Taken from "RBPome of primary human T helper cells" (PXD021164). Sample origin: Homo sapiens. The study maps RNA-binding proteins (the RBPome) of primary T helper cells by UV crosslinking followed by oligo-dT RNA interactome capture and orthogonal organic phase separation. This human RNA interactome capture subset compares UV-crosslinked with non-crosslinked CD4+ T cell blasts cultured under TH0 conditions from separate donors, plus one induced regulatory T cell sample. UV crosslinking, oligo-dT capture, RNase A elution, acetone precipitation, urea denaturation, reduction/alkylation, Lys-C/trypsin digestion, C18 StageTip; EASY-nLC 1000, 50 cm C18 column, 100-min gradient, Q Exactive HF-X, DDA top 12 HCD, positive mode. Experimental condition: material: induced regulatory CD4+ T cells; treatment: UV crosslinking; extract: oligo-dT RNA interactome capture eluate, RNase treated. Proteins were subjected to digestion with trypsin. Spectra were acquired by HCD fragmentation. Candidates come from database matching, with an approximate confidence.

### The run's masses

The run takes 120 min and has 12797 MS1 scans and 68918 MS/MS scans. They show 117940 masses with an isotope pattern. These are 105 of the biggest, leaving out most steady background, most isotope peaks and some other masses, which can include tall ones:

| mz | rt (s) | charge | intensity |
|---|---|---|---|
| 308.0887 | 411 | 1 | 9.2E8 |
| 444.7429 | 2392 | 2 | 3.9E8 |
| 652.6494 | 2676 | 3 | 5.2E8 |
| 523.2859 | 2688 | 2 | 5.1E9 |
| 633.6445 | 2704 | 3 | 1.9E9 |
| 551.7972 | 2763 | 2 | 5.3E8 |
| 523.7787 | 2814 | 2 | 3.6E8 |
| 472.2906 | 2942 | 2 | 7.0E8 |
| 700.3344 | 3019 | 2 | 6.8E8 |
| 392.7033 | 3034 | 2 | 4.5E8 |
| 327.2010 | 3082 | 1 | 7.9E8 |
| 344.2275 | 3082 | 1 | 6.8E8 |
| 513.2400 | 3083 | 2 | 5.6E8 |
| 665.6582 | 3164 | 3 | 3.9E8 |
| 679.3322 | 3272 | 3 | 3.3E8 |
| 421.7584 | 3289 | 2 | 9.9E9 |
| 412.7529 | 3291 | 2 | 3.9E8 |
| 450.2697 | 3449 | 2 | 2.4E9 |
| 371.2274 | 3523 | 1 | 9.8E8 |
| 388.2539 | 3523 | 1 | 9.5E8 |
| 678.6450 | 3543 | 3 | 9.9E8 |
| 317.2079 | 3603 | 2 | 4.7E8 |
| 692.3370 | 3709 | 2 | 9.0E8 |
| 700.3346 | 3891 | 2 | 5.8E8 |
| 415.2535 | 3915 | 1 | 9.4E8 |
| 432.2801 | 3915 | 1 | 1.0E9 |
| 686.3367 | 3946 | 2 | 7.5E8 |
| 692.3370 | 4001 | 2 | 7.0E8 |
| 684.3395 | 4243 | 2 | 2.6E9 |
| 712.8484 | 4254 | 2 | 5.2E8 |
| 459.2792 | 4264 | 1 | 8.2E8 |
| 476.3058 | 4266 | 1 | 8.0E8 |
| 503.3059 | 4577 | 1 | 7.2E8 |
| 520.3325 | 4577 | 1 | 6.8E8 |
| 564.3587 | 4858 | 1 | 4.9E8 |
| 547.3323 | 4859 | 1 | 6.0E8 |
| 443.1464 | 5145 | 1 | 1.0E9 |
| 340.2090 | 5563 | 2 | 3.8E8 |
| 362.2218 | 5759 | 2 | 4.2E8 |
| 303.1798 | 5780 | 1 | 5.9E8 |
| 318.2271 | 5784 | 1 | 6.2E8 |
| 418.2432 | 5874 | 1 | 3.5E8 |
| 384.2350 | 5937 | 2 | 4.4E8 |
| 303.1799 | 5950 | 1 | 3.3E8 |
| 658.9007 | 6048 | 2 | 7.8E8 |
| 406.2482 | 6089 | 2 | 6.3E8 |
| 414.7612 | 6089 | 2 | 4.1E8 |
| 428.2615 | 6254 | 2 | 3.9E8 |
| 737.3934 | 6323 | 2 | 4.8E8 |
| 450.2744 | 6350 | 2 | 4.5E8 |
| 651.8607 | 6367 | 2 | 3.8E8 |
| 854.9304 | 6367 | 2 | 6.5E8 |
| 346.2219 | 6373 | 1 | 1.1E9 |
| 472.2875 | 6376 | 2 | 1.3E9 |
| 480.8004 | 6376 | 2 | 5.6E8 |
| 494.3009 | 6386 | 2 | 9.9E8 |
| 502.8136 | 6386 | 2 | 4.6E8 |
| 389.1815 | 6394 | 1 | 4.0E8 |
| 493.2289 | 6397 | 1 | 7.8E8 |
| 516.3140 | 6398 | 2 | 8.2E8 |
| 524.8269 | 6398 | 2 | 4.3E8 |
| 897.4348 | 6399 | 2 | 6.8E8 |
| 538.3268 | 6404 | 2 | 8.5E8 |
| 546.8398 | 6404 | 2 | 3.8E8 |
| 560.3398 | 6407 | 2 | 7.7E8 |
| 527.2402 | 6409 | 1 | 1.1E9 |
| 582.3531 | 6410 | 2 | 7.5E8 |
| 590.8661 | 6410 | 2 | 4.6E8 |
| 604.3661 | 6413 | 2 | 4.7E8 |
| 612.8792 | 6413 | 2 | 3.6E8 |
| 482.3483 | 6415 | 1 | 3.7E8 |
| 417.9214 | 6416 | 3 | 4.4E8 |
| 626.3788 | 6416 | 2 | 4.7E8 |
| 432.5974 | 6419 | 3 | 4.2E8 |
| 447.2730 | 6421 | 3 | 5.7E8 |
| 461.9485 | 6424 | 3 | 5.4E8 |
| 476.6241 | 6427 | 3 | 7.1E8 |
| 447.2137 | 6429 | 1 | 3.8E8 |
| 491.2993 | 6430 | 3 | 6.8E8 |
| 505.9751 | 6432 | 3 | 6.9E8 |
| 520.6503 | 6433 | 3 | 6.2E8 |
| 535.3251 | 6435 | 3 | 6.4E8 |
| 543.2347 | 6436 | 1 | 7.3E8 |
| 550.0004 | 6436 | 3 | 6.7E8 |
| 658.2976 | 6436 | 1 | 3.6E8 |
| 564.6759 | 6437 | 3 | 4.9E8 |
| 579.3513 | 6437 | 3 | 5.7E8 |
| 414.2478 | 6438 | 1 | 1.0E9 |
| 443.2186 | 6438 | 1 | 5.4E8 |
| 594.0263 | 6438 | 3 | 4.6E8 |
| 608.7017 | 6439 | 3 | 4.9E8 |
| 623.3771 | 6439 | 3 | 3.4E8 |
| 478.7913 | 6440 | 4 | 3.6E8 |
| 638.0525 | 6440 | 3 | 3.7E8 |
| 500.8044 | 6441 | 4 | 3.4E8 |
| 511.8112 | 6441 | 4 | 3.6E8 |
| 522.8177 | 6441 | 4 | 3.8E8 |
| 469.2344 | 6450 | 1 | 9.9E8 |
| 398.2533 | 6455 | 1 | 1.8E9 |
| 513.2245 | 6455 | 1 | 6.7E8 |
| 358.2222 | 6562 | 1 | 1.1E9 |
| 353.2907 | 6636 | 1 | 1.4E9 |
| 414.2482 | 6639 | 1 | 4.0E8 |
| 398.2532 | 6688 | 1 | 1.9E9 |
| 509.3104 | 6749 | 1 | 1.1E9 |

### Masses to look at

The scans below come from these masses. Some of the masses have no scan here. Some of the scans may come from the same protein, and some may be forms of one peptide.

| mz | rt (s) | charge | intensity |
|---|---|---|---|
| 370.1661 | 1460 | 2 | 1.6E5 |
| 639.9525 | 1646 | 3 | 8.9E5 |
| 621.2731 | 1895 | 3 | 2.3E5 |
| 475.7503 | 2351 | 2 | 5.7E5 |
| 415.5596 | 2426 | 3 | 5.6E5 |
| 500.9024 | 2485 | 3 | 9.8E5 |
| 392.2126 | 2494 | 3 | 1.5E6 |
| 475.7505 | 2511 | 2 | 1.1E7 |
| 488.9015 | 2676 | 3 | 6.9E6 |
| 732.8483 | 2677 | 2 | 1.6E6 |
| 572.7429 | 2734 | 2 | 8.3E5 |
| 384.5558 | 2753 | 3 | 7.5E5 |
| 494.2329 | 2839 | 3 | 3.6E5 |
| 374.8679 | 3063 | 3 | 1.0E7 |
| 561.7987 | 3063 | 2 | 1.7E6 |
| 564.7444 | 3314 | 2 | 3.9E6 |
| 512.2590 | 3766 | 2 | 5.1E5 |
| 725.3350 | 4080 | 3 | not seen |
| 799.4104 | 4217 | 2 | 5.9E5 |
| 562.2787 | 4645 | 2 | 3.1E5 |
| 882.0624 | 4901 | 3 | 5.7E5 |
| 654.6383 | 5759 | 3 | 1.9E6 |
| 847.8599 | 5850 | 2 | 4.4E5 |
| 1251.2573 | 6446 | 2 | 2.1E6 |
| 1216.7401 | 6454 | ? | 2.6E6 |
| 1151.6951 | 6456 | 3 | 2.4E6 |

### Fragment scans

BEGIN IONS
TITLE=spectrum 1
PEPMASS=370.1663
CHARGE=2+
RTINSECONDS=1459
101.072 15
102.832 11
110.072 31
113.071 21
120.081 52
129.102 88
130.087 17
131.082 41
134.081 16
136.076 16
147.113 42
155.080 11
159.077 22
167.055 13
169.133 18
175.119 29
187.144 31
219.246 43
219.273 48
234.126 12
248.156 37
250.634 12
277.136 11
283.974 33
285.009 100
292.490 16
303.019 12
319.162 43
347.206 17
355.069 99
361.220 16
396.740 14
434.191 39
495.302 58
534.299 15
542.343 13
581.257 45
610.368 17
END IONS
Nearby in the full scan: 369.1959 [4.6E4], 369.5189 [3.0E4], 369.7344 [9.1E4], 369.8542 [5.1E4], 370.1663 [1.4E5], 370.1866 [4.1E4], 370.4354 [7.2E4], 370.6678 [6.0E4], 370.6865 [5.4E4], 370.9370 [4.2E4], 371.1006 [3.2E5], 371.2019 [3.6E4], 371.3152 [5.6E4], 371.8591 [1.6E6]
Assignments: 129.10 (y1-H2O), 120.08 (immonium F), 581.26 (y5), 319.16 (y3), 147.11 (y1), 131.08 (a2), 434.19 (y4), 159.08 (b2), 130.09 (y1-NH3)
Proposed peptides:
1. GTFDGDK: 0.95
From: Pumilio homolog 1 (PUM1, Q14671)

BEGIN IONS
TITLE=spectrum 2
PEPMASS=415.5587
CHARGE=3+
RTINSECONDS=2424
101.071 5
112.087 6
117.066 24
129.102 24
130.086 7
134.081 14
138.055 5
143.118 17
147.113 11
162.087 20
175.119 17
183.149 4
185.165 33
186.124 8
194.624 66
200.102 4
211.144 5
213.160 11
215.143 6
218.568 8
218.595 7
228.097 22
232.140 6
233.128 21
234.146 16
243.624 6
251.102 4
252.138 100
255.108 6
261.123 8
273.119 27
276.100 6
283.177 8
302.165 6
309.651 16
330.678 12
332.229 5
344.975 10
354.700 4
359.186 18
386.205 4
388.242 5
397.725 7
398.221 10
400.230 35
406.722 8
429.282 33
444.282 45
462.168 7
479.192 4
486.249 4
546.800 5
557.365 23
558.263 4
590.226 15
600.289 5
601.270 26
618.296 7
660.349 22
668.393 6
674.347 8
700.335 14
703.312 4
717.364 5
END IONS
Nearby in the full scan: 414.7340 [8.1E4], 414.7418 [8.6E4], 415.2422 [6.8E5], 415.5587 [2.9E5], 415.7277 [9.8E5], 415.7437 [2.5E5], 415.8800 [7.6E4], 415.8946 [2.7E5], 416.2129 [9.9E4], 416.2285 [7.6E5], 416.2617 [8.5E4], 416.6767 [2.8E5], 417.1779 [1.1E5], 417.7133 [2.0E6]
Assignments: 429.28 (y4), 129.10 (y1-H2O), 590.23 (b5), 147.11 (y1), 130.09 (y1-NH3), 462.17 (b4), 215.14 (y4²⁺), 276.10 (b2), 101.07 (a1), 332.23 (y3), 703.31 (b6)
Proposed peptides:
1. (cam)-AM(ox)GEQLLPGKK: 0.40
2. anything else: 0.60
From: Pumilio homolog 1 (PUM1, Q14671), if the peptide is right

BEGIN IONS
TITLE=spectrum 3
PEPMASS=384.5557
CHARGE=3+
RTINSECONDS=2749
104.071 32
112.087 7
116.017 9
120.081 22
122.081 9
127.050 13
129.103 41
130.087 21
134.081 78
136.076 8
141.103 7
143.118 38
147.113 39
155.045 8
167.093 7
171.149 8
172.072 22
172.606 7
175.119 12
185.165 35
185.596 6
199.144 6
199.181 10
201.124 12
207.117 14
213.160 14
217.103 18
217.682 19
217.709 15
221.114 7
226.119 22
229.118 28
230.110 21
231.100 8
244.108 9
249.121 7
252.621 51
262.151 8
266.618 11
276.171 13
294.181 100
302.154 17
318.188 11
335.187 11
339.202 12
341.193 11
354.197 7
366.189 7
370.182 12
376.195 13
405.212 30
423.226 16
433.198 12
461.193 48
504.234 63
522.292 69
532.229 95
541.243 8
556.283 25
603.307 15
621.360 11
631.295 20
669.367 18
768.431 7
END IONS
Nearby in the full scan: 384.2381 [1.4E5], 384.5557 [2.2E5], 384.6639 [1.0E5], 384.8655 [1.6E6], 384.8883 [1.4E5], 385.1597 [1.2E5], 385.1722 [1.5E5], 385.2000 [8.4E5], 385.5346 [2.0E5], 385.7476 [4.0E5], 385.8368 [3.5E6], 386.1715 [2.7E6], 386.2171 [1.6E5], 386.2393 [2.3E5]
Assignments: 129.10 (y1-H2O), 147.11 (y1), 556.28 (y4), 172.07 (b2), 130.09 (y1-NH3), 669.37 (y5), 335.19 (y5²⁺), 341.19 (y2), 155.05 (b2-NH3), 768.43 (y6)
Proposed peptides:
1. GNVLVLSQH(cam)K: 0.40
2. anything else: 0.60
From: Pumilio homolog 1 (PUM1, Q14671), if the peptide is right

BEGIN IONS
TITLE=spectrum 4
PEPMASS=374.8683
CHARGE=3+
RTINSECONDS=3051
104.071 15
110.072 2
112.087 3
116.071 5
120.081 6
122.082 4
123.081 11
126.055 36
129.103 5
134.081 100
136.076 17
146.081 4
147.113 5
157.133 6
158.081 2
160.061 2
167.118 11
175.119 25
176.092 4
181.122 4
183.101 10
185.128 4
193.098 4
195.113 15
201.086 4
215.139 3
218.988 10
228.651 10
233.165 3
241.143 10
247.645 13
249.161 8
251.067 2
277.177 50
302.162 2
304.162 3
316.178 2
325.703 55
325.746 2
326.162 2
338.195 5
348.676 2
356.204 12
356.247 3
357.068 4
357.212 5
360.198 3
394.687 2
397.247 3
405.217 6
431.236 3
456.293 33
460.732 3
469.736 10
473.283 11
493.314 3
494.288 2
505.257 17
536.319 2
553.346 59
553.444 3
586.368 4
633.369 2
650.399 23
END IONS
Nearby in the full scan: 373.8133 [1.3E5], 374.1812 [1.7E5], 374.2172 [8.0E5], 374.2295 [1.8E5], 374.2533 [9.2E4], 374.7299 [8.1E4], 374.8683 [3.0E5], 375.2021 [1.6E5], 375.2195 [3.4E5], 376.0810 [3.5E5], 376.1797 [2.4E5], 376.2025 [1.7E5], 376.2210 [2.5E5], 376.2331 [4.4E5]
Assignments: 175.12 (y1), 136.08 (immonium Y), 505.26 (y8²⁺), 247.65 (y3²⁺), 167.12 (b2-H2O), 469.74 (y7²⁺), 157.13 (a2), 405.22 (y6²⁺), 185.13 (b2), 460.73 (y7-H2O²⁺), 112.09 (immonium R-NH3), 348.68 (y5²⁺), 494.29 (y3)
Proposed peptides:
1. LAELSDYRR: 0.99
From: RNA-binding protein 14 (RBM14, Q96PK6)

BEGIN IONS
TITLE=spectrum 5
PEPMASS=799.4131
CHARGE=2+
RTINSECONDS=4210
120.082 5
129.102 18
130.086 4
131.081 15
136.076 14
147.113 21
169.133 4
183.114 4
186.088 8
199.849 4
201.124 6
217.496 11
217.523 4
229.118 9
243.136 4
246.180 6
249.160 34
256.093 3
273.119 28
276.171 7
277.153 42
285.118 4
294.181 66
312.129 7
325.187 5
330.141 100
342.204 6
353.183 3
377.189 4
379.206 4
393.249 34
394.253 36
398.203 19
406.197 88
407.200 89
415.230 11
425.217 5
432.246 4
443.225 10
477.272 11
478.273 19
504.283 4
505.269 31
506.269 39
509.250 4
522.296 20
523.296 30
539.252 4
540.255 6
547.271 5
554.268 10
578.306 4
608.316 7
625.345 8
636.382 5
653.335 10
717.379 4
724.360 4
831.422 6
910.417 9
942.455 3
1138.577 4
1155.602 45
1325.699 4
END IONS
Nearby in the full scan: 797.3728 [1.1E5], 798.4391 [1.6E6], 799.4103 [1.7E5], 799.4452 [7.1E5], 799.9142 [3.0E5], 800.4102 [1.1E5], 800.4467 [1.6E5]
Assignments: 330.14 (b3), 1155.60 (y11), 273.12 (b2), 147.11 (y1), 129.10 (y1-H2O), 131.08 (a1), 415.23 (a4), 443.23 (b4), 312.13 (b3-H2O), 246.18 (y2), 831.42 (y8), 547.27 (y5), 325.19 (int(PVQ)), 425.22 (b4-H2O), 578.31 (y11²⁺), 130.09 (y1-NH3), 717.38 (y7), 1138.58 (y11-NH3), 432.25 (y4), 1325.70 (y13), 942.46 (y9-NH3), 256.09 (b2-NH3)
Proposed peptides:
1. (cam)-TNGLPVQNGIDADVK: 0.65
2. anything else: 0.35
From: Pumilio homolog 1 (PUM1, Q14671), if the peptide is right

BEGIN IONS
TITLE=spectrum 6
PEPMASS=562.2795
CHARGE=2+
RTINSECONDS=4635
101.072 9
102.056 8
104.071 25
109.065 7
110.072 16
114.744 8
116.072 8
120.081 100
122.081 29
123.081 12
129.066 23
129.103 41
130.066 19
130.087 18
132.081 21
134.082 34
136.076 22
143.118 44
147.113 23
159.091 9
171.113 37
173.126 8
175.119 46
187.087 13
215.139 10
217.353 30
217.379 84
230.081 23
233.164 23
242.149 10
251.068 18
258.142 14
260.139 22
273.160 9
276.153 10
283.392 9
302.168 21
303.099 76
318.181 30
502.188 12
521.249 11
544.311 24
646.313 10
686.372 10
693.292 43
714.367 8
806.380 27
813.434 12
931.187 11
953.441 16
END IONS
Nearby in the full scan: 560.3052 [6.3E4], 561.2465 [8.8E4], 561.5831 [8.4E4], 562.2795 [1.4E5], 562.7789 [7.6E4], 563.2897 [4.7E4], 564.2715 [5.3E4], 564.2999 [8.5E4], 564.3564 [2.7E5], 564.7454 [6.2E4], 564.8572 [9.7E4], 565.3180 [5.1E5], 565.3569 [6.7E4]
Assignments: 120.08 (immonium F), 175.12 (y1), 143.12 (a2), 693.29 (y5), 171.11 (b2), 318.18 (b3), 806.38 (y6), 953.44 (y7), 521.25 (y3), 101.07 (immonium Q), 159.09 (immonium W)
Proposed peptides:
1. GIFLGDQW(diox)R: 0.85
2. anything else: 0.15
From: Pumilio homolog 1 (PUM1, Q14671)

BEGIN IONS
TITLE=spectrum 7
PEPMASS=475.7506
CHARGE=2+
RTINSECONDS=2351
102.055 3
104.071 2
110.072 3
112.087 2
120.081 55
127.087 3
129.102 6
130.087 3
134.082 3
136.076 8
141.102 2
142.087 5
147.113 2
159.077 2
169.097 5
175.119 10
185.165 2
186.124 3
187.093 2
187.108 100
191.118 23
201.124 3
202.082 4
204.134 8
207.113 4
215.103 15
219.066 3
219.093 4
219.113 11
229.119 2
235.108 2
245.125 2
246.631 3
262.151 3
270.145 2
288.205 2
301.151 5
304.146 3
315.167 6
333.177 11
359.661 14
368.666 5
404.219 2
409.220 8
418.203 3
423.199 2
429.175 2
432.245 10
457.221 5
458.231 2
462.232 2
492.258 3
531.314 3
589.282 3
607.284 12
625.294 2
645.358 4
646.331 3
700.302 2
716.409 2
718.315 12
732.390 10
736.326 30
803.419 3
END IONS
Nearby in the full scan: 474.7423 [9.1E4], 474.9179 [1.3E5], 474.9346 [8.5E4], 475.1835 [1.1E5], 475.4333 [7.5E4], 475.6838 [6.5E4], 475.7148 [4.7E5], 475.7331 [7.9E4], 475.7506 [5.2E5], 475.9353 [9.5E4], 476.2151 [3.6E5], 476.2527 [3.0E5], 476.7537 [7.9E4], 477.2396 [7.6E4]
Assignments: 120.08 (immonium F), 191.12 (a2), 333.18 (y2), 219.11 (b2), 432.25 (y3), 732.39 (y6), 315.17 (y2-H2O), 129.10 (y1-H2O), 301.15 (int(SNV)), 645.36 (y5), 803.42 (y7), 130.09 (y1-NH3), 531.31 (y4), 147.11 (y1)
Proposed peptides:
1. FASNVVE(cam)K: 0.75
2. anything else: 0.25
From: Pumilio homolog 1 (PUM1, Q14671) (or a close relative), if the peptide is right

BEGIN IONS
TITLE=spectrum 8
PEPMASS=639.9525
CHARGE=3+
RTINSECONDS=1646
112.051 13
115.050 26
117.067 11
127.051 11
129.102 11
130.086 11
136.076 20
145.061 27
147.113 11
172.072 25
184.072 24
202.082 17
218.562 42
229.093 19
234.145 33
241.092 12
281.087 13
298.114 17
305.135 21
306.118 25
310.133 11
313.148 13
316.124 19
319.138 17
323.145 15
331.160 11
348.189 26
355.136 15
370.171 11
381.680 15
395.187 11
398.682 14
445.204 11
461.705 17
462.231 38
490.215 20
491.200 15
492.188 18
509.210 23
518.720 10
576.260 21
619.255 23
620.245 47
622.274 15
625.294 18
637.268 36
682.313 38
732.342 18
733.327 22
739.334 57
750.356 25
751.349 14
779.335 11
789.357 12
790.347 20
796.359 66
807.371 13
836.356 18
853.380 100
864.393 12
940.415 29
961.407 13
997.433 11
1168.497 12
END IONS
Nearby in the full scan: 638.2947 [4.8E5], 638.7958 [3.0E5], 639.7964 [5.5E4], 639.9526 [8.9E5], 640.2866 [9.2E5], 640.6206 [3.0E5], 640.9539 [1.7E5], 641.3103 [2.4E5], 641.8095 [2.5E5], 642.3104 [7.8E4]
Assignments: 853.38 (y9), 796.36 (y8), 739.33 (y7), 620.25 (b5-NH3), 462.23 (y4), 682.31 (y6), 637.27 (b5), 234.15 (y2), 940.42 (y10), 145.06 (int(GS)), 115.05 (int(GG)), 348.19 (y3), 306.12 (b2-NH3), 172.07 (int(GGG)), 750.36 (b6), 184.07 (int(NS-H2O)), 619.26 (b5-H2O), 509.21 (b4), 733.33 (b6-NH3), 305.14 (b2-H2O), 490.22 (y11-H2O²⁺), 136.08 (immonium Y), 790.35 (b7-NH3), 316.12 (int(NNS)), 229.09 (int(NN)), 492.19 (b4-NH3), 625.29 (y5), 732.34 (b6-H2O), 836.36 (y9-NH3), 319.14 (b5²⁺), 461.71 (y10-H2O²⁺), 202.08 (int(NS)), 298.11 (int(NNS-H2O)), 323.15 (b2), 491.20 (b4-H2O), 398.68 (y8²⁺), 313.15 (y5²⁺), 807.37 (b7), 961.41 (b10-NH3), 789.36 (b7-H2O), 864.39 (b8), 1168.50 (y14), 370.17 (y7²⁺), 779.34 (y8-NH3), 127.05 (int(GS-H2O)), 130.09 (y1-NH3), 129.10 (y1-H2O), 445.20 (y4-NH3), 997.43 (y11), 331.16 (y3-NH3), 147.11 (y1), 117.07 (int(GS-CO)), 395.19 (b7-H2O²⁺), 310.13 (b5-H2O²⁺), 518.72 (y12-H2O²⁺)
Proposed peptides:
1. (cam)-QHGEQLGGGGSGGGGYNNSK: 0.45
2. QH(cam)GEQLGGGGSGGGGYNNSK: 0.25
3. anything else: 0.30
The site of the modification is ambiguous.
From: Pumilio homolog 1 (PUM1, Q14671), if the peptide is right

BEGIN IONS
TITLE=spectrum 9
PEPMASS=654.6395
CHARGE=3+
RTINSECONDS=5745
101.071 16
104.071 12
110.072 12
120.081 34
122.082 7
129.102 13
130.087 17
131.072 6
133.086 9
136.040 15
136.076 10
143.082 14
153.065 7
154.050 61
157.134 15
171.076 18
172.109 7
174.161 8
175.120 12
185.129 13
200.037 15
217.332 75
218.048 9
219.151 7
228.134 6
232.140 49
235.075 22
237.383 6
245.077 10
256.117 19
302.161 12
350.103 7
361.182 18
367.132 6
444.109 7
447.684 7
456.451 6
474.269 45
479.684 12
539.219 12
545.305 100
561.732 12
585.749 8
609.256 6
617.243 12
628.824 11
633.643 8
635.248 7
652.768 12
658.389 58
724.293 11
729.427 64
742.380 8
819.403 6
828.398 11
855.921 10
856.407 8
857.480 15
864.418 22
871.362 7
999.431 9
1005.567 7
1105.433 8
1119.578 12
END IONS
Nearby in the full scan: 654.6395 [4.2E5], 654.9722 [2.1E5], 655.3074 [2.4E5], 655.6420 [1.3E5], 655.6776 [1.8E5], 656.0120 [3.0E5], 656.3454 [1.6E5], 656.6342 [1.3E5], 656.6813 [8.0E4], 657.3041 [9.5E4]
Assignments: 545.31 (y5), 729.43 (y7), 658.39 (y6), 232.14 (y2), 474.27 (y4), 120.08 (immonium F), 235.08 (b2), 864.42 (y15²⁺), 171.08 (b2-CH4SO), 361.18 (y3), 101.07 (immonium Q), 857.48 (y8), 157.13 (int(AL-CO)), 185.13 (int(AL)), 617.24 (b10²⁺), 1119.58 (y10), 479.68 (b8²⁺), 652.77 (b11²⁺), 175.12 (y1), 110.07 (immonium H), 628.82 (y11²⁺), 855.92 (y15-NH3²⁺), 245.08 (int(DE)), 742.38 (y13²⁺), 1105.43 (b9), 350.10 (b3), 228.13 (int(LN))
Proposed peptides:
1. SM(ox)DELNHDFQALALEGR: 0.99
From: Pumilio homolog 1 (PUM1, Q14671)

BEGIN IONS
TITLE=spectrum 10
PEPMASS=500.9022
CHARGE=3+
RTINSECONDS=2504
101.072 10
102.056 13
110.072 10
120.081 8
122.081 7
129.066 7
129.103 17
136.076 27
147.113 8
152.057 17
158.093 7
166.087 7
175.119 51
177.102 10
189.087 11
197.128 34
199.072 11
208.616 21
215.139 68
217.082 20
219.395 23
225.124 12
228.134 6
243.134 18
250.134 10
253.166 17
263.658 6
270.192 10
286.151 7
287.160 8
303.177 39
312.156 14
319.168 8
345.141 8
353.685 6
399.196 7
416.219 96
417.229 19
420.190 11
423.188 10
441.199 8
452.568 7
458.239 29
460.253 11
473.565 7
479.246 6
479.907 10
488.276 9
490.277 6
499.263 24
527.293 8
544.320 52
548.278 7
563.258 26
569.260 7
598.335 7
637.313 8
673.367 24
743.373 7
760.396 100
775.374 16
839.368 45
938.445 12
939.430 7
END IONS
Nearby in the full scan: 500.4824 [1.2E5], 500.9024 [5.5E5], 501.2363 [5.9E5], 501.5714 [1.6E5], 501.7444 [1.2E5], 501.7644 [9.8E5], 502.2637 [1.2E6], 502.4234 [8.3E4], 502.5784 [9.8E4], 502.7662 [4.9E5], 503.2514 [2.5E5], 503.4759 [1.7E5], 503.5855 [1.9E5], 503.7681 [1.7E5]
Assignments: 416.22 (y4), 175.12 (y1), 839.37 (b7), 136.08 (immonium Y), 563.26 (y5), 499.26 (y5-CH4SO), 208.62 (y4²⁺), 253.17 (b2-NH3), 775.37 (b7-CH4SO), 938.45 (b8), 420.19 (b7²⁺), 270.19 (b2), 319.17 (y3), 637.31 (b5), 399.20 (y4-NH3), 158.09 (y1-NH3), 490.28 (b4)
Proposed peptides:
1. LRYGM(ox)SDVM(ox)PSGR: 0.99
From: Pumilio homolog 1 (PUM1, Q14671)

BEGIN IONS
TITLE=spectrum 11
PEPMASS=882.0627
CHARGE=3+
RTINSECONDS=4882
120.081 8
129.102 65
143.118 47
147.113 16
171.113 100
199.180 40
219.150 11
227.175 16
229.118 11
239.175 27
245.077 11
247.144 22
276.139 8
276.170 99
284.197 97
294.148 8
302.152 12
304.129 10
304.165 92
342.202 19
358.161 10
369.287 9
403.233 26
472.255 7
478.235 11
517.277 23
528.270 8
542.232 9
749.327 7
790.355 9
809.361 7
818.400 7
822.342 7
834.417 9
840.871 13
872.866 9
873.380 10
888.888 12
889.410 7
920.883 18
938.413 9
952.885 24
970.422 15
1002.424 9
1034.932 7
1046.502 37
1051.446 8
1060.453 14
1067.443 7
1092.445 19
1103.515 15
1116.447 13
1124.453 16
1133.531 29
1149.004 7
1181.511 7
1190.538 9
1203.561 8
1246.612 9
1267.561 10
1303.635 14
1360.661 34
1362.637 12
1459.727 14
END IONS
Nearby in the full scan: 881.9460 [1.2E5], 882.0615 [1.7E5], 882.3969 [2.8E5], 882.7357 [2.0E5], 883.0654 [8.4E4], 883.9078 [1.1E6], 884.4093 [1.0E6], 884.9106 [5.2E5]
Assignments: 171.11 (b2), 284.20 (b3), 129.10 (y1-H2O), 143.12 (a2), 952.89 (y16²⁺), 342.20 (int(LID)), 920.88 (y16-CH4SO²⁺), 147.11 (y1), 1124.45 (y19²⁺), 970.42 (y17-CH4SO²⁺), 840.87 (y15-CH4SO²⁺), 358.16 (int(IDE)), 1267.56 (y11), 872.87 (y15²⁺), 542.23 (y4), 1002.42 (y17²⁺), 822.34 (y14²⁺), 889.41 (y7)
Proposed peptides:
1. AVLIDEVC(cam)TM(ox)NDGPHSALYTM(diox)MK: 0.45
2. AVLIDEVC(cam)TM(ox)NDGPHSALYTMM(diox)K: 0.40
3. anything else: 0.15
The site of the modification is ambiguous.
From: Pumilio homolog 1 (PUM1, Q14671)

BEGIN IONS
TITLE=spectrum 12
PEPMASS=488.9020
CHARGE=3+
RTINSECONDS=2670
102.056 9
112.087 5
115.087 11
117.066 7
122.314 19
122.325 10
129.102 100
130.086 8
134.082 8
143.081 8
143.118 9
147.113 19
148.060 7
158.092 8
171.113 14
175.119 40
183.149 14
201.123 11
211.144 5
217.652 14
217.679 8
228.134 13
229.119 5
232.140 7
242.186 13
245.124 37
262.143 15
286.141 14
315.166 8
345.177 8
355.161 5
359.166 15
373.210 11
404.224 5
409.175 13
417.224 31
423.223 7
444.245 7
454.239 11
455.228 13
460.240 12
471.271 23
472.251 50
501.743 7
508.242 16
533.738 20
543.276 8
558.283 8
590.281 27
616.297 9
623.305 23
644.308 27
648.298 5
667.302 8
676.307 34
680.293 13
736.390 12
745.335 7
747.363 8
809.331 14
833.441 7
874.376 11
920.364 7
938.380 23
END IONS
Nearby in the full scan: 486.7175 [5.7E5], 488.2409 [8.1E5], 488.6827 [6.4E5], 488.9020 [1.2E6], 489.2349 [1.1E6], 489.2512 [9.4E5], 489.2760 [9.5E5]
Assignments: 129.10 (y1-H2O), 676.31 (y12²⁺), 590.28 (y10²⁺), 644.31 (y12-CH4SO²⁺), 938.38 (y8), 533.74 (y9²⁺), 147.11 (y1), 508.24 (y4), 262.14 (y2), 171.11 (b2), 809.33 (y7), 286.14 (b3), 409.18 (y3), 680.29 (y6), 874.38 (y8-CH4SO), 143.12 (a2), 102.06 (immonium E), 616.30 (y6-CH4SO), 130.09 (y1-NH3), 558.28 (y10-CH4SO²⁺), 345.18 (y3-CH4SO), 667.30 (y12-H2O²⁺), 920.36 (y8-H2O), 745.34 (y7-CH4SO), 444.25 (y4-CH4SO), 501.74 (y9-CH4SO²⁺)
Proposed peptides:
1. LGDLKEEGDVM(ox)DK: 0.99
From: Pumilio homolog 1 (PUM1, Q14671)

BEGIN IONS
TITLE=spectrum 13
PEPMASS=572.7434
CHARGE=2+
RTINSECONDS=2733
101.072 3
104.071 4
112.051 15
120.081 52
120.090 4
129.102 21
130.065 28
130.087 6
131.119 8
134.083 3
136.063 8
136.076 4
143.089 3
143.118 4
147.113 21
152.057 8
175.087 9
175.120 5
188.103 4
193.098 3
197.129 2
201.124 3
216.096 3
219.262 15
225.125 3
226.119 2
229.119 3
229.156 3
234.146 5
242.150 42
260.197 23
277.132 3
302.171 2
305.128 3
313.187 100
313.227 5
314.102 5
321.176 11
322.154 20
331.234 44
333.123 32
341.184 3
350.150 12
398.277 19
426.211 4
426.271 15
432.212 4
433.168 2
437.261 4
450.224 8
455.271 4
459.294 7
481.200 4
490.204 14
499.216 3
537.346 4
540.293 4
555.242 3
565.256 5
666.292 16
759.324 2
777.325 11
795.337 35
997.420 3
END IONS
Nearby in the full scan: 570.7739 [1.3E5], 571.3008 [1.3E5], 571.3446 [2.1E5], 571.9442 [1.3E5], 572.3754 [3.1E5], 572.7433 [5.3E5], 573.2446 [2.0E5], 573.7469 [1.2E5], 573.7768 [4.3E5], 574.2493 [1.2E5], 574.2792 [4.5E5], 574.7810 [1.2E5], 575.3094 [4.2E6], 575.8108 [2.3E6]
Assignments: 120.08 (immonium F), 795.34 (y7), 147.11 (y1), 129.10 (y1-H2O), 322.15 (a2), 666.29 (y6), 490.20 (y8-H2O²⁺), 350.15 (b2), 777.33 (y7-H2O), 321.18 (y3), 450.22 (y4), 130.09 (y1-NH3), 565.26 (y5), 234.15 (y2), 432.21 (y4-H2O), 997.42 (y8), 499.22 (y8²⁺)
Proposed peptides:
1. FW(ox)ETDESSK: 0.90
From: Pumilio homolog 1 (PUM1, Q14671)

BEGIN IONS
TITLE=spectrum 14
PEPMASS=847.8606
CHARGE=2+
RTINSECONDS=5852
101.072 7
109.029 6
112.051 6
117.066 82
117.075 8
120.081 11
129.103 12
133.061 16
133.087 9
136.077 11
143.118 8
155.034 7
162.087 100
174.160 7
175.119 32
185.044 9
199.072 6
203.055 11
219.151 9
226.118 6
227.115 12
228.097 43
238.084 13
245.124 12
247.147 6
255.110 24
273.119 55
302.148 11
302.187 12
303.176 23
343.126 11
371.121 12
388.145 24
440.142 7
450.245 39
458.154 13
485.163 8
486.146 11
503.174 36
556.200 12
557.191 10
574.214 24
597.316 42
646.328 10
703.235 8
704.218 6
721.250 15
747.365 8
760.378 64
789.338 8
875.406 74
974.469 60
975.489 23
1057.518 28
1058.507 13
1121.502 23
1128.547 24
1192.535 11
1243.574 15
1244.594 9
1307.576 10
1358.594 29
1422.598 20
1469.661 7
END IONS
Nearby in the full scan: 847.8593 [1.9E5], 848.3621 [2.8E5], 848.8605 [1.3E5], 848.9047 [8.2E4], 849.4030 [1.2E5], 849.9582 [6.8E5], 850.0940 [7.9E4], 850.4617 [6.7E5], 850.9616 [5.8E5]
Assignments: 117.07 (a1), 875.41 (y6), 760.38 (y5), 974.47 (y7), 273.12 (b2), 597.32 (y4), 450.25 (y3), 503.17 (b4), 175.12 (y1), 1358.59 (y11-CH4SO), 574.21 (b5), 388.15 (b3), 255.11 (b2-H2O), 1128.55 (y9-CH4SO), 1121.50 (y8), 303.18 (y2), 1422.60 (y11), 721.25 (b6), 1243.57 (y10-CH4SO), 245.12 (a2), 556.20 (b5-H2O), 371.12 (b3-NH3), 120.08 (immonium F), 1192.54 (y9), 486.15 (b4-NH3), 136.08 (immonium Y), 557.19 (b5-NH3), 1307.58 (y10), 485.16 (b4-H2O), 703.24 (b6-H2O), 101.07 (immonium Q), 704.22 (b6-NH3)
Proposed peptides:
1. (cam)-SQDDAM(ox)VDYFFQR: 0.70
2. anything else: 0.30
From: Pumilio homolog 1 (PUM1, Q14671), if the peptide is right

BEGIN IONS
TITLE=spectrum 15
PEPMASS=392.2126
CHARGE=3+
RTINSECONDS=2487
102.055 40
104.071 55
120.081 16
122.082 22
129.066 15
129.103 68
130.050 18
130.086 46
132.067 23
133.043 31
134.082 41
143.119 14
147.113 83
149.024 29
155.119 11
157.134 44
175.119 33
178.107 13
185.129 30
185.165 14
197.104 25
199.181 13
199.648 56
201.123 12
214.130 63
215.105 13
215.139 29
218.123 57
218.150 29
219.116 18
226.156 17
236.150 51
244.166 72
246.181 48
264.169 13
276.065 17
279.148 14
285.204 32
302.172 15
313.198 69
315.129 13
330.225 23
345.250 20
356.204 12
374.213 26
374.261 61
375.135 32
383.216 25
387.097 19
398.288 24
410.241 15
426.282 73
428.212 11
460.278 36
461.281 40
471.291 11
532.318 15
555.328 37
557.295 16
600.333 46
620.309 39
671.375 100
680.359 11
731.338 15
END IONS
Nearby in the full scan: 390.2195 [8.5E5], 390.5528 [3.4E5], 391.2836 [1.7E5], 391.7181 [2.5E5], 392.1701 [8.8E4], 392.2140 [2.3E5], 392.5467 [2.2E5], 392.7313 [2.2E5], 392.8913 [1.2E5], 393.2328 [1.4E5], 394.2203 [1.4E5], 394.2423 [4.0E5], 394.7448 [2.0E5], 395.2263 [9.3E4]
Assignments: 147.11 (y1), 426.28 (b4), 313.20 (b3), 129.10 (y1-H2O), 214.13 (b2), 246.18 (y2), 130.09 (y1-NH3), 102.06 (immonium E), 620.31 (y5), 555.33 (b5), 460.28 (y4), 375.14 (int(C(cam)DV)), 285.20 (a3), 133.04 (immonium C(cam)), 197.10 (b2-NH3), 398.29 (a4), 345.25 (y3), 731.34 (y6-H2O)
Proposed peptides:
1. GRVIEC(cam)DVVK: 0.99
From: RNA-binding protein 14 (RBM14, Q96PK6)

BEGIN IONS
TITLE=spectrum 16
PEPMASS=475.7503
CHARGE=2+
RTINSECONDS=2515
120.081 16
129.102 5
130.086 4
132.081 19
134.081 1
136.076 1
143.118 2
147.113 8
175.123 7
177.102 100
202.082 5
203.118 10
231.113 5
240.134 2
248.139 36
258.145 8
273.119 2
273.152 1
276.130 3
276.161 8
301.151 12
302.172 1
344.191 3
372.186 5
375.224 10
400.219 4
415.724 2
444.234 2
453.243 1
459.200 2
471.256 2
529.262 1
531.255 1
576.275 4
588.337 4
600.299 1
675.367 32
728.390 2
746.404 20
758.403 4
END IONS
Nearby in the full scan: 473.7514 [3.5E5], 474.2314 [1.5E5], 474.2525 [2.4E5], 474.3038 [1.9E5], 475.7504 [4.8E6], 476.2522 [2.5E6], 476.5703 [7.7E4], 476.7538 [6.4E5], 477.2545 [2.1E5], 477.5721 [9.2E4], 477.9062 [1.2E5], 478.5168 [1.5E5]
Assignments: 177.10 (a1), 248.14 (a2), 675.37 (y6), 746.40 (y7), 120.08 (immonium F), 301.15 (int(SNV)), 375.22 (y3), 147.11 (y1), 258.15 (y2-H2O), 129.10 (y1-H2O), 372.19 (int(ASNV)), 202.08 (int(SN)), 130.09 (y1-NH3), 400.22 (int(SNVV)), 576.28 (b5), 588.34 (y5), 728.39 (y7-H2O), 273.12 (int(ASN)), 459.20 (b4-H2O)
Proposed peptides:
1. (cam)-FASNVVEK: 0.90
From: Pumilio homolog 1 (PUM1, Q14671) (or a close relative)

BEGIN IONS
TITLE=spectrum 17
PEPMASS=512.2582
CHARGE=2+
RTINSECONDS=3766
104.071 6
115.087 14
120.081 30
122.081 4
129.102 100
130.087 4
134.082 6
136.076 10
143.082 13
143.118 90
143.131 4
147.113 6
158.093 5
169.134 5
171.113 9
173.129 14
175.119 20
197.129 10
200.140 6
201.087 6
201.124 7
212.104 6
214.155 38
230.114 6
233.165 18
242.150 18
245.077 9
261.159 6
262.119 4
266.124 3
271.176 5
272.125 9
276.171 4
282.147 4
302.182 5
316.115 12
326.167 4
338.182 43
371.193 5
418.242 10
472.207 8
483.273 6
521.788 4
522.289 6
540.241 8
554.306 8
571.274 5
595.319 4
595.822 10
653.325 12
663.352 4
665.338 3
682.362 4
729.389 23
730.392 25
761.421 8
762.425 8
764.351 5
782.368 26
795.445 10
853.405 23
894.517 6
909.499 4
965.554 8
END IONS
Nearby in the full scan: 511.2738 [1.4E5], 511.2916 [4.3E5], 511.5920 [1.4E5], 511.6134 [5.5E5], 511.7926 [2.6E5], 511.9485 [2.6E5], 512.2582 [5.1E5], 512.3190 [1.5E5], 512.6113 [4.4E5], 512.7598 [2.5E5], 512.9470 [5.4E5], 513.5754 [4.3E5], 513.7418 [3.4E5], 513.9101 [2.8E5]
Assignments: 143.12 (a1), 338.18 (y2), 214.16 (a2), 782.37 (y6), 853.41 (y7), 175.12 (y1), 242.15 (b2), 653.33 (y5), 136.08 (immonium Y), 171.11 (b1), 540.24 (y4), 371.19 (b3), 158.09 (y1-NH3), 764.35 (y6-H2O)
Proposed peptides:
1. (cam)-LAELSDYR: 0.85
2. anything else: 0.15
From: RNA-binding protein 14 (RBM14, Q96PK6)

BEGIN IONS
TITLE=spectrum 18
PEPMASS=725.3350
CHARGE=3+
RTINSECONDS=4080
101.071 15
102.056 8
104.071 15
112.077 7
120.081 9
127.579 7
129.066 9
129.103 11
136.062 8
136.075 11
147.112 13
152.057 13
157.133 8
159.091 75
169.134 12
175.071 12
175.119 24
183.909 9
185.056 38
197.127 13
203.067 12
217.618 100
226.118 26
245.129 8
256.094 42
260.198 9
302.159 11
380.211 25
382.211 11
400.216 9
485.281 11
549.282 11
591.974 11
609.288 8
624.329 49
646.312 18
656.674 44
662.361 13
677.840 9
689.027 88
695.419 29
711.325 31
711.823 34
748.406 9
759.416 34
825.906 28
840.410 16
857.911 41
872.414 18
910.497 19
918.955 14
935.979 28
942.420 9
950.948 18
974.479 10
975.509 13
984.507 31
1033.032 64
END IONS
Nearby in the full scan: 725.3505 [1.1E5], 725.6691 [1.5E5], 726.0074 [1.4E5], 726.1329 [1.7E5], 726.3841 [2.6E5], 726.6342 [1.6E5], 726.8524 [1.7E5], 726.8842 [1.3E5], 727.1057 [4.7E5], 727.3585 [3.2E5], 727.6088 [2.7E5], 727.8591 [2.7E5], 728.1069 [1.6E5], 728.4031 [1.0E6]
Assignments: 159.09 (immonium W), 256.09 (b3-H2O), 857.91 (y15²⁺), 185.06 (b2-H2O), 759.42 (y6), 695.42 (y6-CH4SO), 825.91 (y15-CH4SO²⁺), 380.21 (y6²⁺), 175.12 (y1), 950.95 (y16²⁺), 101.07 (immonium Q), 918.96 (y16-CH4SO²⁺), 662.36 (y5), 203.07 (b2), 175.07 (a2), 549.28 (y4), 485.28 (y4-CH4SO), 677.84 (y11²⁺)
Proposed peptides:
1. DSAWGTSDH(cam)SVSQPIM(ox)VQR: 0.35
2. anything else: 0.65
From: Pumilio homolog 1 (PUM1, Q14671), if the peptide is right

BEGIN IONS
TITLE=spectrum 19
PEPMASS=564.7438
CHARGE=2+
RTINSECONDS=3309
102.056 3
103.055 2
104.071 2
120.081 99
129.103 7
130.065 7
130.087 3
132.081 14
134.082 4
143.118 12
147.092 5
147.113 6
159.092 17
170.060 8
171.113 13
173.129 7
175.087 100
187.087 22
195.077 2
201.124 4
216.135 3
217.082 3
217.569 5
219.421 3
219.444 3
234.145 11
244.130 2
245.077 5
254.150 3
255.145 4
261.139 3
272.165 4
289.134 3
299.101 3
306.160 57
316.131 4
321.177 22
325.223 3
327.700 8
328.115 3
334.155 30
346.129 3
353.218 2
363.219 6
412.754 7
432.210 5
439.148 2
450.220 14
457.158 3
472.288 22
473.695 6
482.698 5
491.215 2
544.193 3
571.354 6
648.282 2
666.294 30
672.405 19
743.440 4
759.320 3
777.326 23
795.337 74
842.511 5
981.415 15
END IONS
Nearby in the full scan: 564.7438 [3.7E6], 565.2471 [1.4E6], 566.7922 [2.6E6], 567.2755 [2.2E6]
Compared with scan 13, the neutral mass is about 16.00 Da lighter. The peaks in common include scan 13's y1, y2, y3, y4, y6 and y7. Moved by the same mass, divided by the ion's charge: that scan's b2 to 334.16, y8 to 981.42, y8²⁺ to 491.22.
Assignments: 120.08 (immonium F), 795.34 (y7), 306.16 (a2), 666.29 (y6), 334.16 (b2), 777.33 (y7-H2O), 321.18 (y3), 159.09 (immonium W), 981.42 (y8), 450.22 (y4), 234.15 (y2), 129.10 (y1-H2O), 147.11 (y1), 482.70 (y8-NH3²⁺), 245.08 (int(DE)), 432.21 (y4-H2O), 316.13 (int(WE)), 102.06 (immonium E), 130.09 (y1-NH3), 217.08 (int(TD)), 216.14 (y2-H2O), 648.28 (y6-H2O), 491.22 (y8²⁺)
Proposed peptides:
1. FWETDESSK: 0.99
From: Pumilio homolog 1 (PUM1, Q14671)

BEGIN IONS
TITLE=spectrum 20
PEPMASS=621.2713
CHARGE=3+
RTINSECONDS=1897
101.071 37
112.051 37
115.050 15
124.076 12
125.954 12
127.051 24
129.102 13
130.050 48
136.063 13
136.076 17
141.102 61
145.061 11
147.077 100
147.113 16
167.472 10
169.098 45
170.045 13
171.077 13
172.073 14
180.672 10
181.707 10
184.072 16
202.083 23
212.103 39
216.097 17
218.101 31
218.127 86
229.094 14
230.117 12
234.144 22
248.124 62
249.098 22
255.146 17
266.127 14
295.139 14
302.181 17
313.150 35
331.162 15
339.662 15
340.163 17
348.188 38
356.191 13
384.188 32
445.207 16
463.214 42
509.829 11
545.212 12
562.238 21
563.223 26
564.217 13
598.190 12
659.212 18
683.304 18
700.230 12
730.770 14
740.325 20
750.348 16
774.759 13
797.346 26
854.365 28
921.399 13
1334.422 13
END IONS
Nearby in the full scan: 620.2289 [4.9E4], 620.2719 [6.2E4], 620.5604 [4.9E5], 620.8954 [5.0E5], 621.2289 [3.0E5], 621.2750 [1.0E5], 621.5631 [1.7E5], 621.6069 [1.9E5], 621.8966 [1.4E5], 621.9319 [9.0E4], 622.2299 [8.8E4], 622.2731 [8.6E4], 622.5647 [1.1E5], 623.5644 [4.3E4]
Assignments: 463.21 (y4), 348.19 (y3), 101.07 (a1), 854.37 (y9), 563.22 (b5-NH3), 797.35 (y8), 202.08 (int(GGS)), 249.10 (b2-NH3), 234.14 (y2), 562.24 (b5-H2O), 740.33 (y7), 683.30 (y6), 136.08 (immonium Y), 184.07 (int(GGS-H2O)), 147.11 (y1), 750.35 (b7), 445.21 (y4-H2O), 331.16 (y3-NH3), 229.09 (int(GGGG)), 172.07 (int(GGG)), 266.13 (b2), 356.19 (int(QLGG)), 129.10 (y1-H2O)
Proposed peptides:
1. QHGEQLGGGGSGGGGYN(deam)NSK: 0.98
From: Pumilio homolog 1 (PUM1, Q14671)

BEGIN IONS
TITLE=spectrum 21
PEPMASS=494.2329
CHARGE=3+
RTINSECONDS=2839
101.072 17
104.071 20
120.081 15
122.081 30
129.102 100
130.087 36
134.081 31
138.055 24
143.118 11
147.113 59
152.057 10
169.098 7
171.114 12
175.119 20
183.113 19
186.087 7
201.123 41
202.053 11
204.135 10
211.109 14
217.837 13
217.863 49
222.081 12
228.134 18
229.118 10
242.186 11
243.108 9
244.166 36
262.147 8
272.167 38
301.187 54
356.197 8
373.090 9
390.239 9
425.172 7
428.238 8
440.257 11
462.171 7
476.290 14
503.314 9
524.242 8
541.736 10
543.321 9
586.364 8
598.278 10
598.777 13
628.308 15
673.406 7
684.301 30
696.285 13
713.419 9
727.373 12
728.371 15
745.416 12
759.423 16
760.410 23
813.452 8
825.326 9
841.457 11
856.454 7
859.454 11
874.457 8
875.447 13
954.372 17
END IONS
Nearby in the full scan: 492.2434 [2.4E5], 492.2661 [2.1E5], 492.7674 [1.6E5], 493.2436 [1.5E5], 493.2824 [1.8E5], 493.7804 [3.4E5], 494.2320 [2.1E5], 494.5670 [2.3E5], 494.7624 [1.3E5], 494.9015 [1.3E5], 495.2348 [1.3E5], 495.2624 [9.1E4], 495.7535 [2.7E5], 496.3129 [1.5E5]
Relative to scan 12, the neutral mass is about 15.99 Da heavier. Recurring here: scan 12's b2 and y1. Shifted by that mass: that scan's y3 to 425.17, y4 to 524.24, y6 to 696.29, y7 to 825.33, y8 to 954.37.
Assignments: 129.10 (y1-H2O), 147.11 (y1), 130.09 (y1-NH3), 684.30 (y12²⁺), 954.37 (y8), 696.29 (y6), 598.78 (y10²⁺ M+1), 171.11 (b2), 143.12 (a2), 541.74 (y9²⁺), 598.28 (y10²⁺), 825.33 (y7), 524.24 (y4), 425.17 (y3)
Proposed peptides:
1. LGDLKEEGDVM(diox)DK: 0.90
From: Pumilio homolog 1 (PUM1, Q14671)

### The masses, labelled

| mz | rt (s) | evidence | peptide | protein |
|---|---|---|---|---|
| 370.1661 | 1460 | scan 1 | GTFDGDK | PUM1 |
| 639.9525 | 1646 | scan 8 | (cam)-QHGEQLGGGGSGGGGYNNSK (only a guess) | PUM1, if the peptide is right |
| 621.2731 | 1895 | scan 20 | QHGEQLGGGGSGGGGYN(deam)NSK | PUM1 |
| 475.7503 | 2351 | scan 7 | FASNVVE(cam)K (uncertain) | PUM1 (or a close relative), if the peptide is right |
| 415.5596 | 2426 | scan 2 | (cam)-AM(ox)GEQLLPGKK (only a guess) | PUM1, if the peptide is right |
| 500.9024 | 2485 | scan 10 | LRYGM(ox)SDVM(ox)PSGR | PUM1 |
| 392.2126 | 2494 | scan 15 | GRVIEC(cam)DVVK | RBM14 |
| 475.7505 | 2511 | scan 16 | (cam)-FASNVVEK | PUM1 (or a close relative) |
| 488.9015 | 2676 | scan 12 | LGDLKEEGDVM(ox)DK | PUM1 |
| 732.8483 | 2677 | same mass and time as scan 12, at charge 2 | LGDLKEEGDVM(ox)DK | PUM1 |
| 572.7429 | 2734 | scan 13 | FW(ox)ETDESSK | PUM1 |
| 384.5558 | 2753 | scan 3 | GNVLVLSQH(cam)K (only a guess) | PUM1, if the peptide is right |
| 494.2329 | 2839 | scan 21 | LGDLKEEGDVM(diox)DK | PUM1 |
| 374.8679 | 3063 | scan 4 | LAELSDYRR | RBM14 |
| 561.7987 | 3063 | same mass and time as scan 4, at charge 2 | LAELSDYRR | RBM14 |
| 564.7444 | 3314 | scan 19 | FWETDESSK | PUM1 |
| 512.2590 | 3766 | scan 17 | (cam)-LAELSDYR | RBM14 |
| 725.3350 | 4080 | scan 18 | DSAWGTSDH(cam)SVSQPIM(ox)VQR (only a guess) | PUM1, if the peptide is right |
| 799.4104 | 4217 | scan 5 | (cam)-TNGLPVQNGIDADVK (uncertain) | PUM1, if the peptide is right |
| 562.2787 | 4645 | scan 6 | GIFLGDQW(diox)R | PUM1 |
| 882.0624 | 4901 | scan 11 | AVLIDEVC(cam)TM(ox)NDGPHSALYTM(diox)MK (site uncertain) | PUM1 |
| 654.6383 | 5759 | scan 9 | SM(ox)DELNHDFQALALEGR | PUM1 |
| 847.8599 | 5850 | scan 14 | (cam)-SQDDAM(ox)VDYFFQR (uncertain) | PUM1, if the peptide is right |
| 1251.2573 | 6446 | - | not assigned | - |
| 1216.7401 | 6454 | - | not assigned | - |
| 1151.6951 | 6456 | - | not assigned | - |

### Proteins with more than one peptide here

- Scans 1, 6, 9, 10, 11, 12, 13, 16, 19, 20 and 21: 9 peptides of Pumilio homolog 1 (PUM1, Q14671). These scans cover residues 88-107, 124-140, 152-160, 165-173, 259-278, 817-829, 1077-1084 and 1095-1117 of its 1186 residues. 1 of the peptides could also come from a close relative. Scans 2, 3, 5, 7, 8, 14 and 18 may belong here too.
- Scans 4, 15 and 17: 3 peptides of RNA-binding protein 14 (RBM14, Q96PK6). These scans cover residues 103-112 and 608-616 of its 669 residues.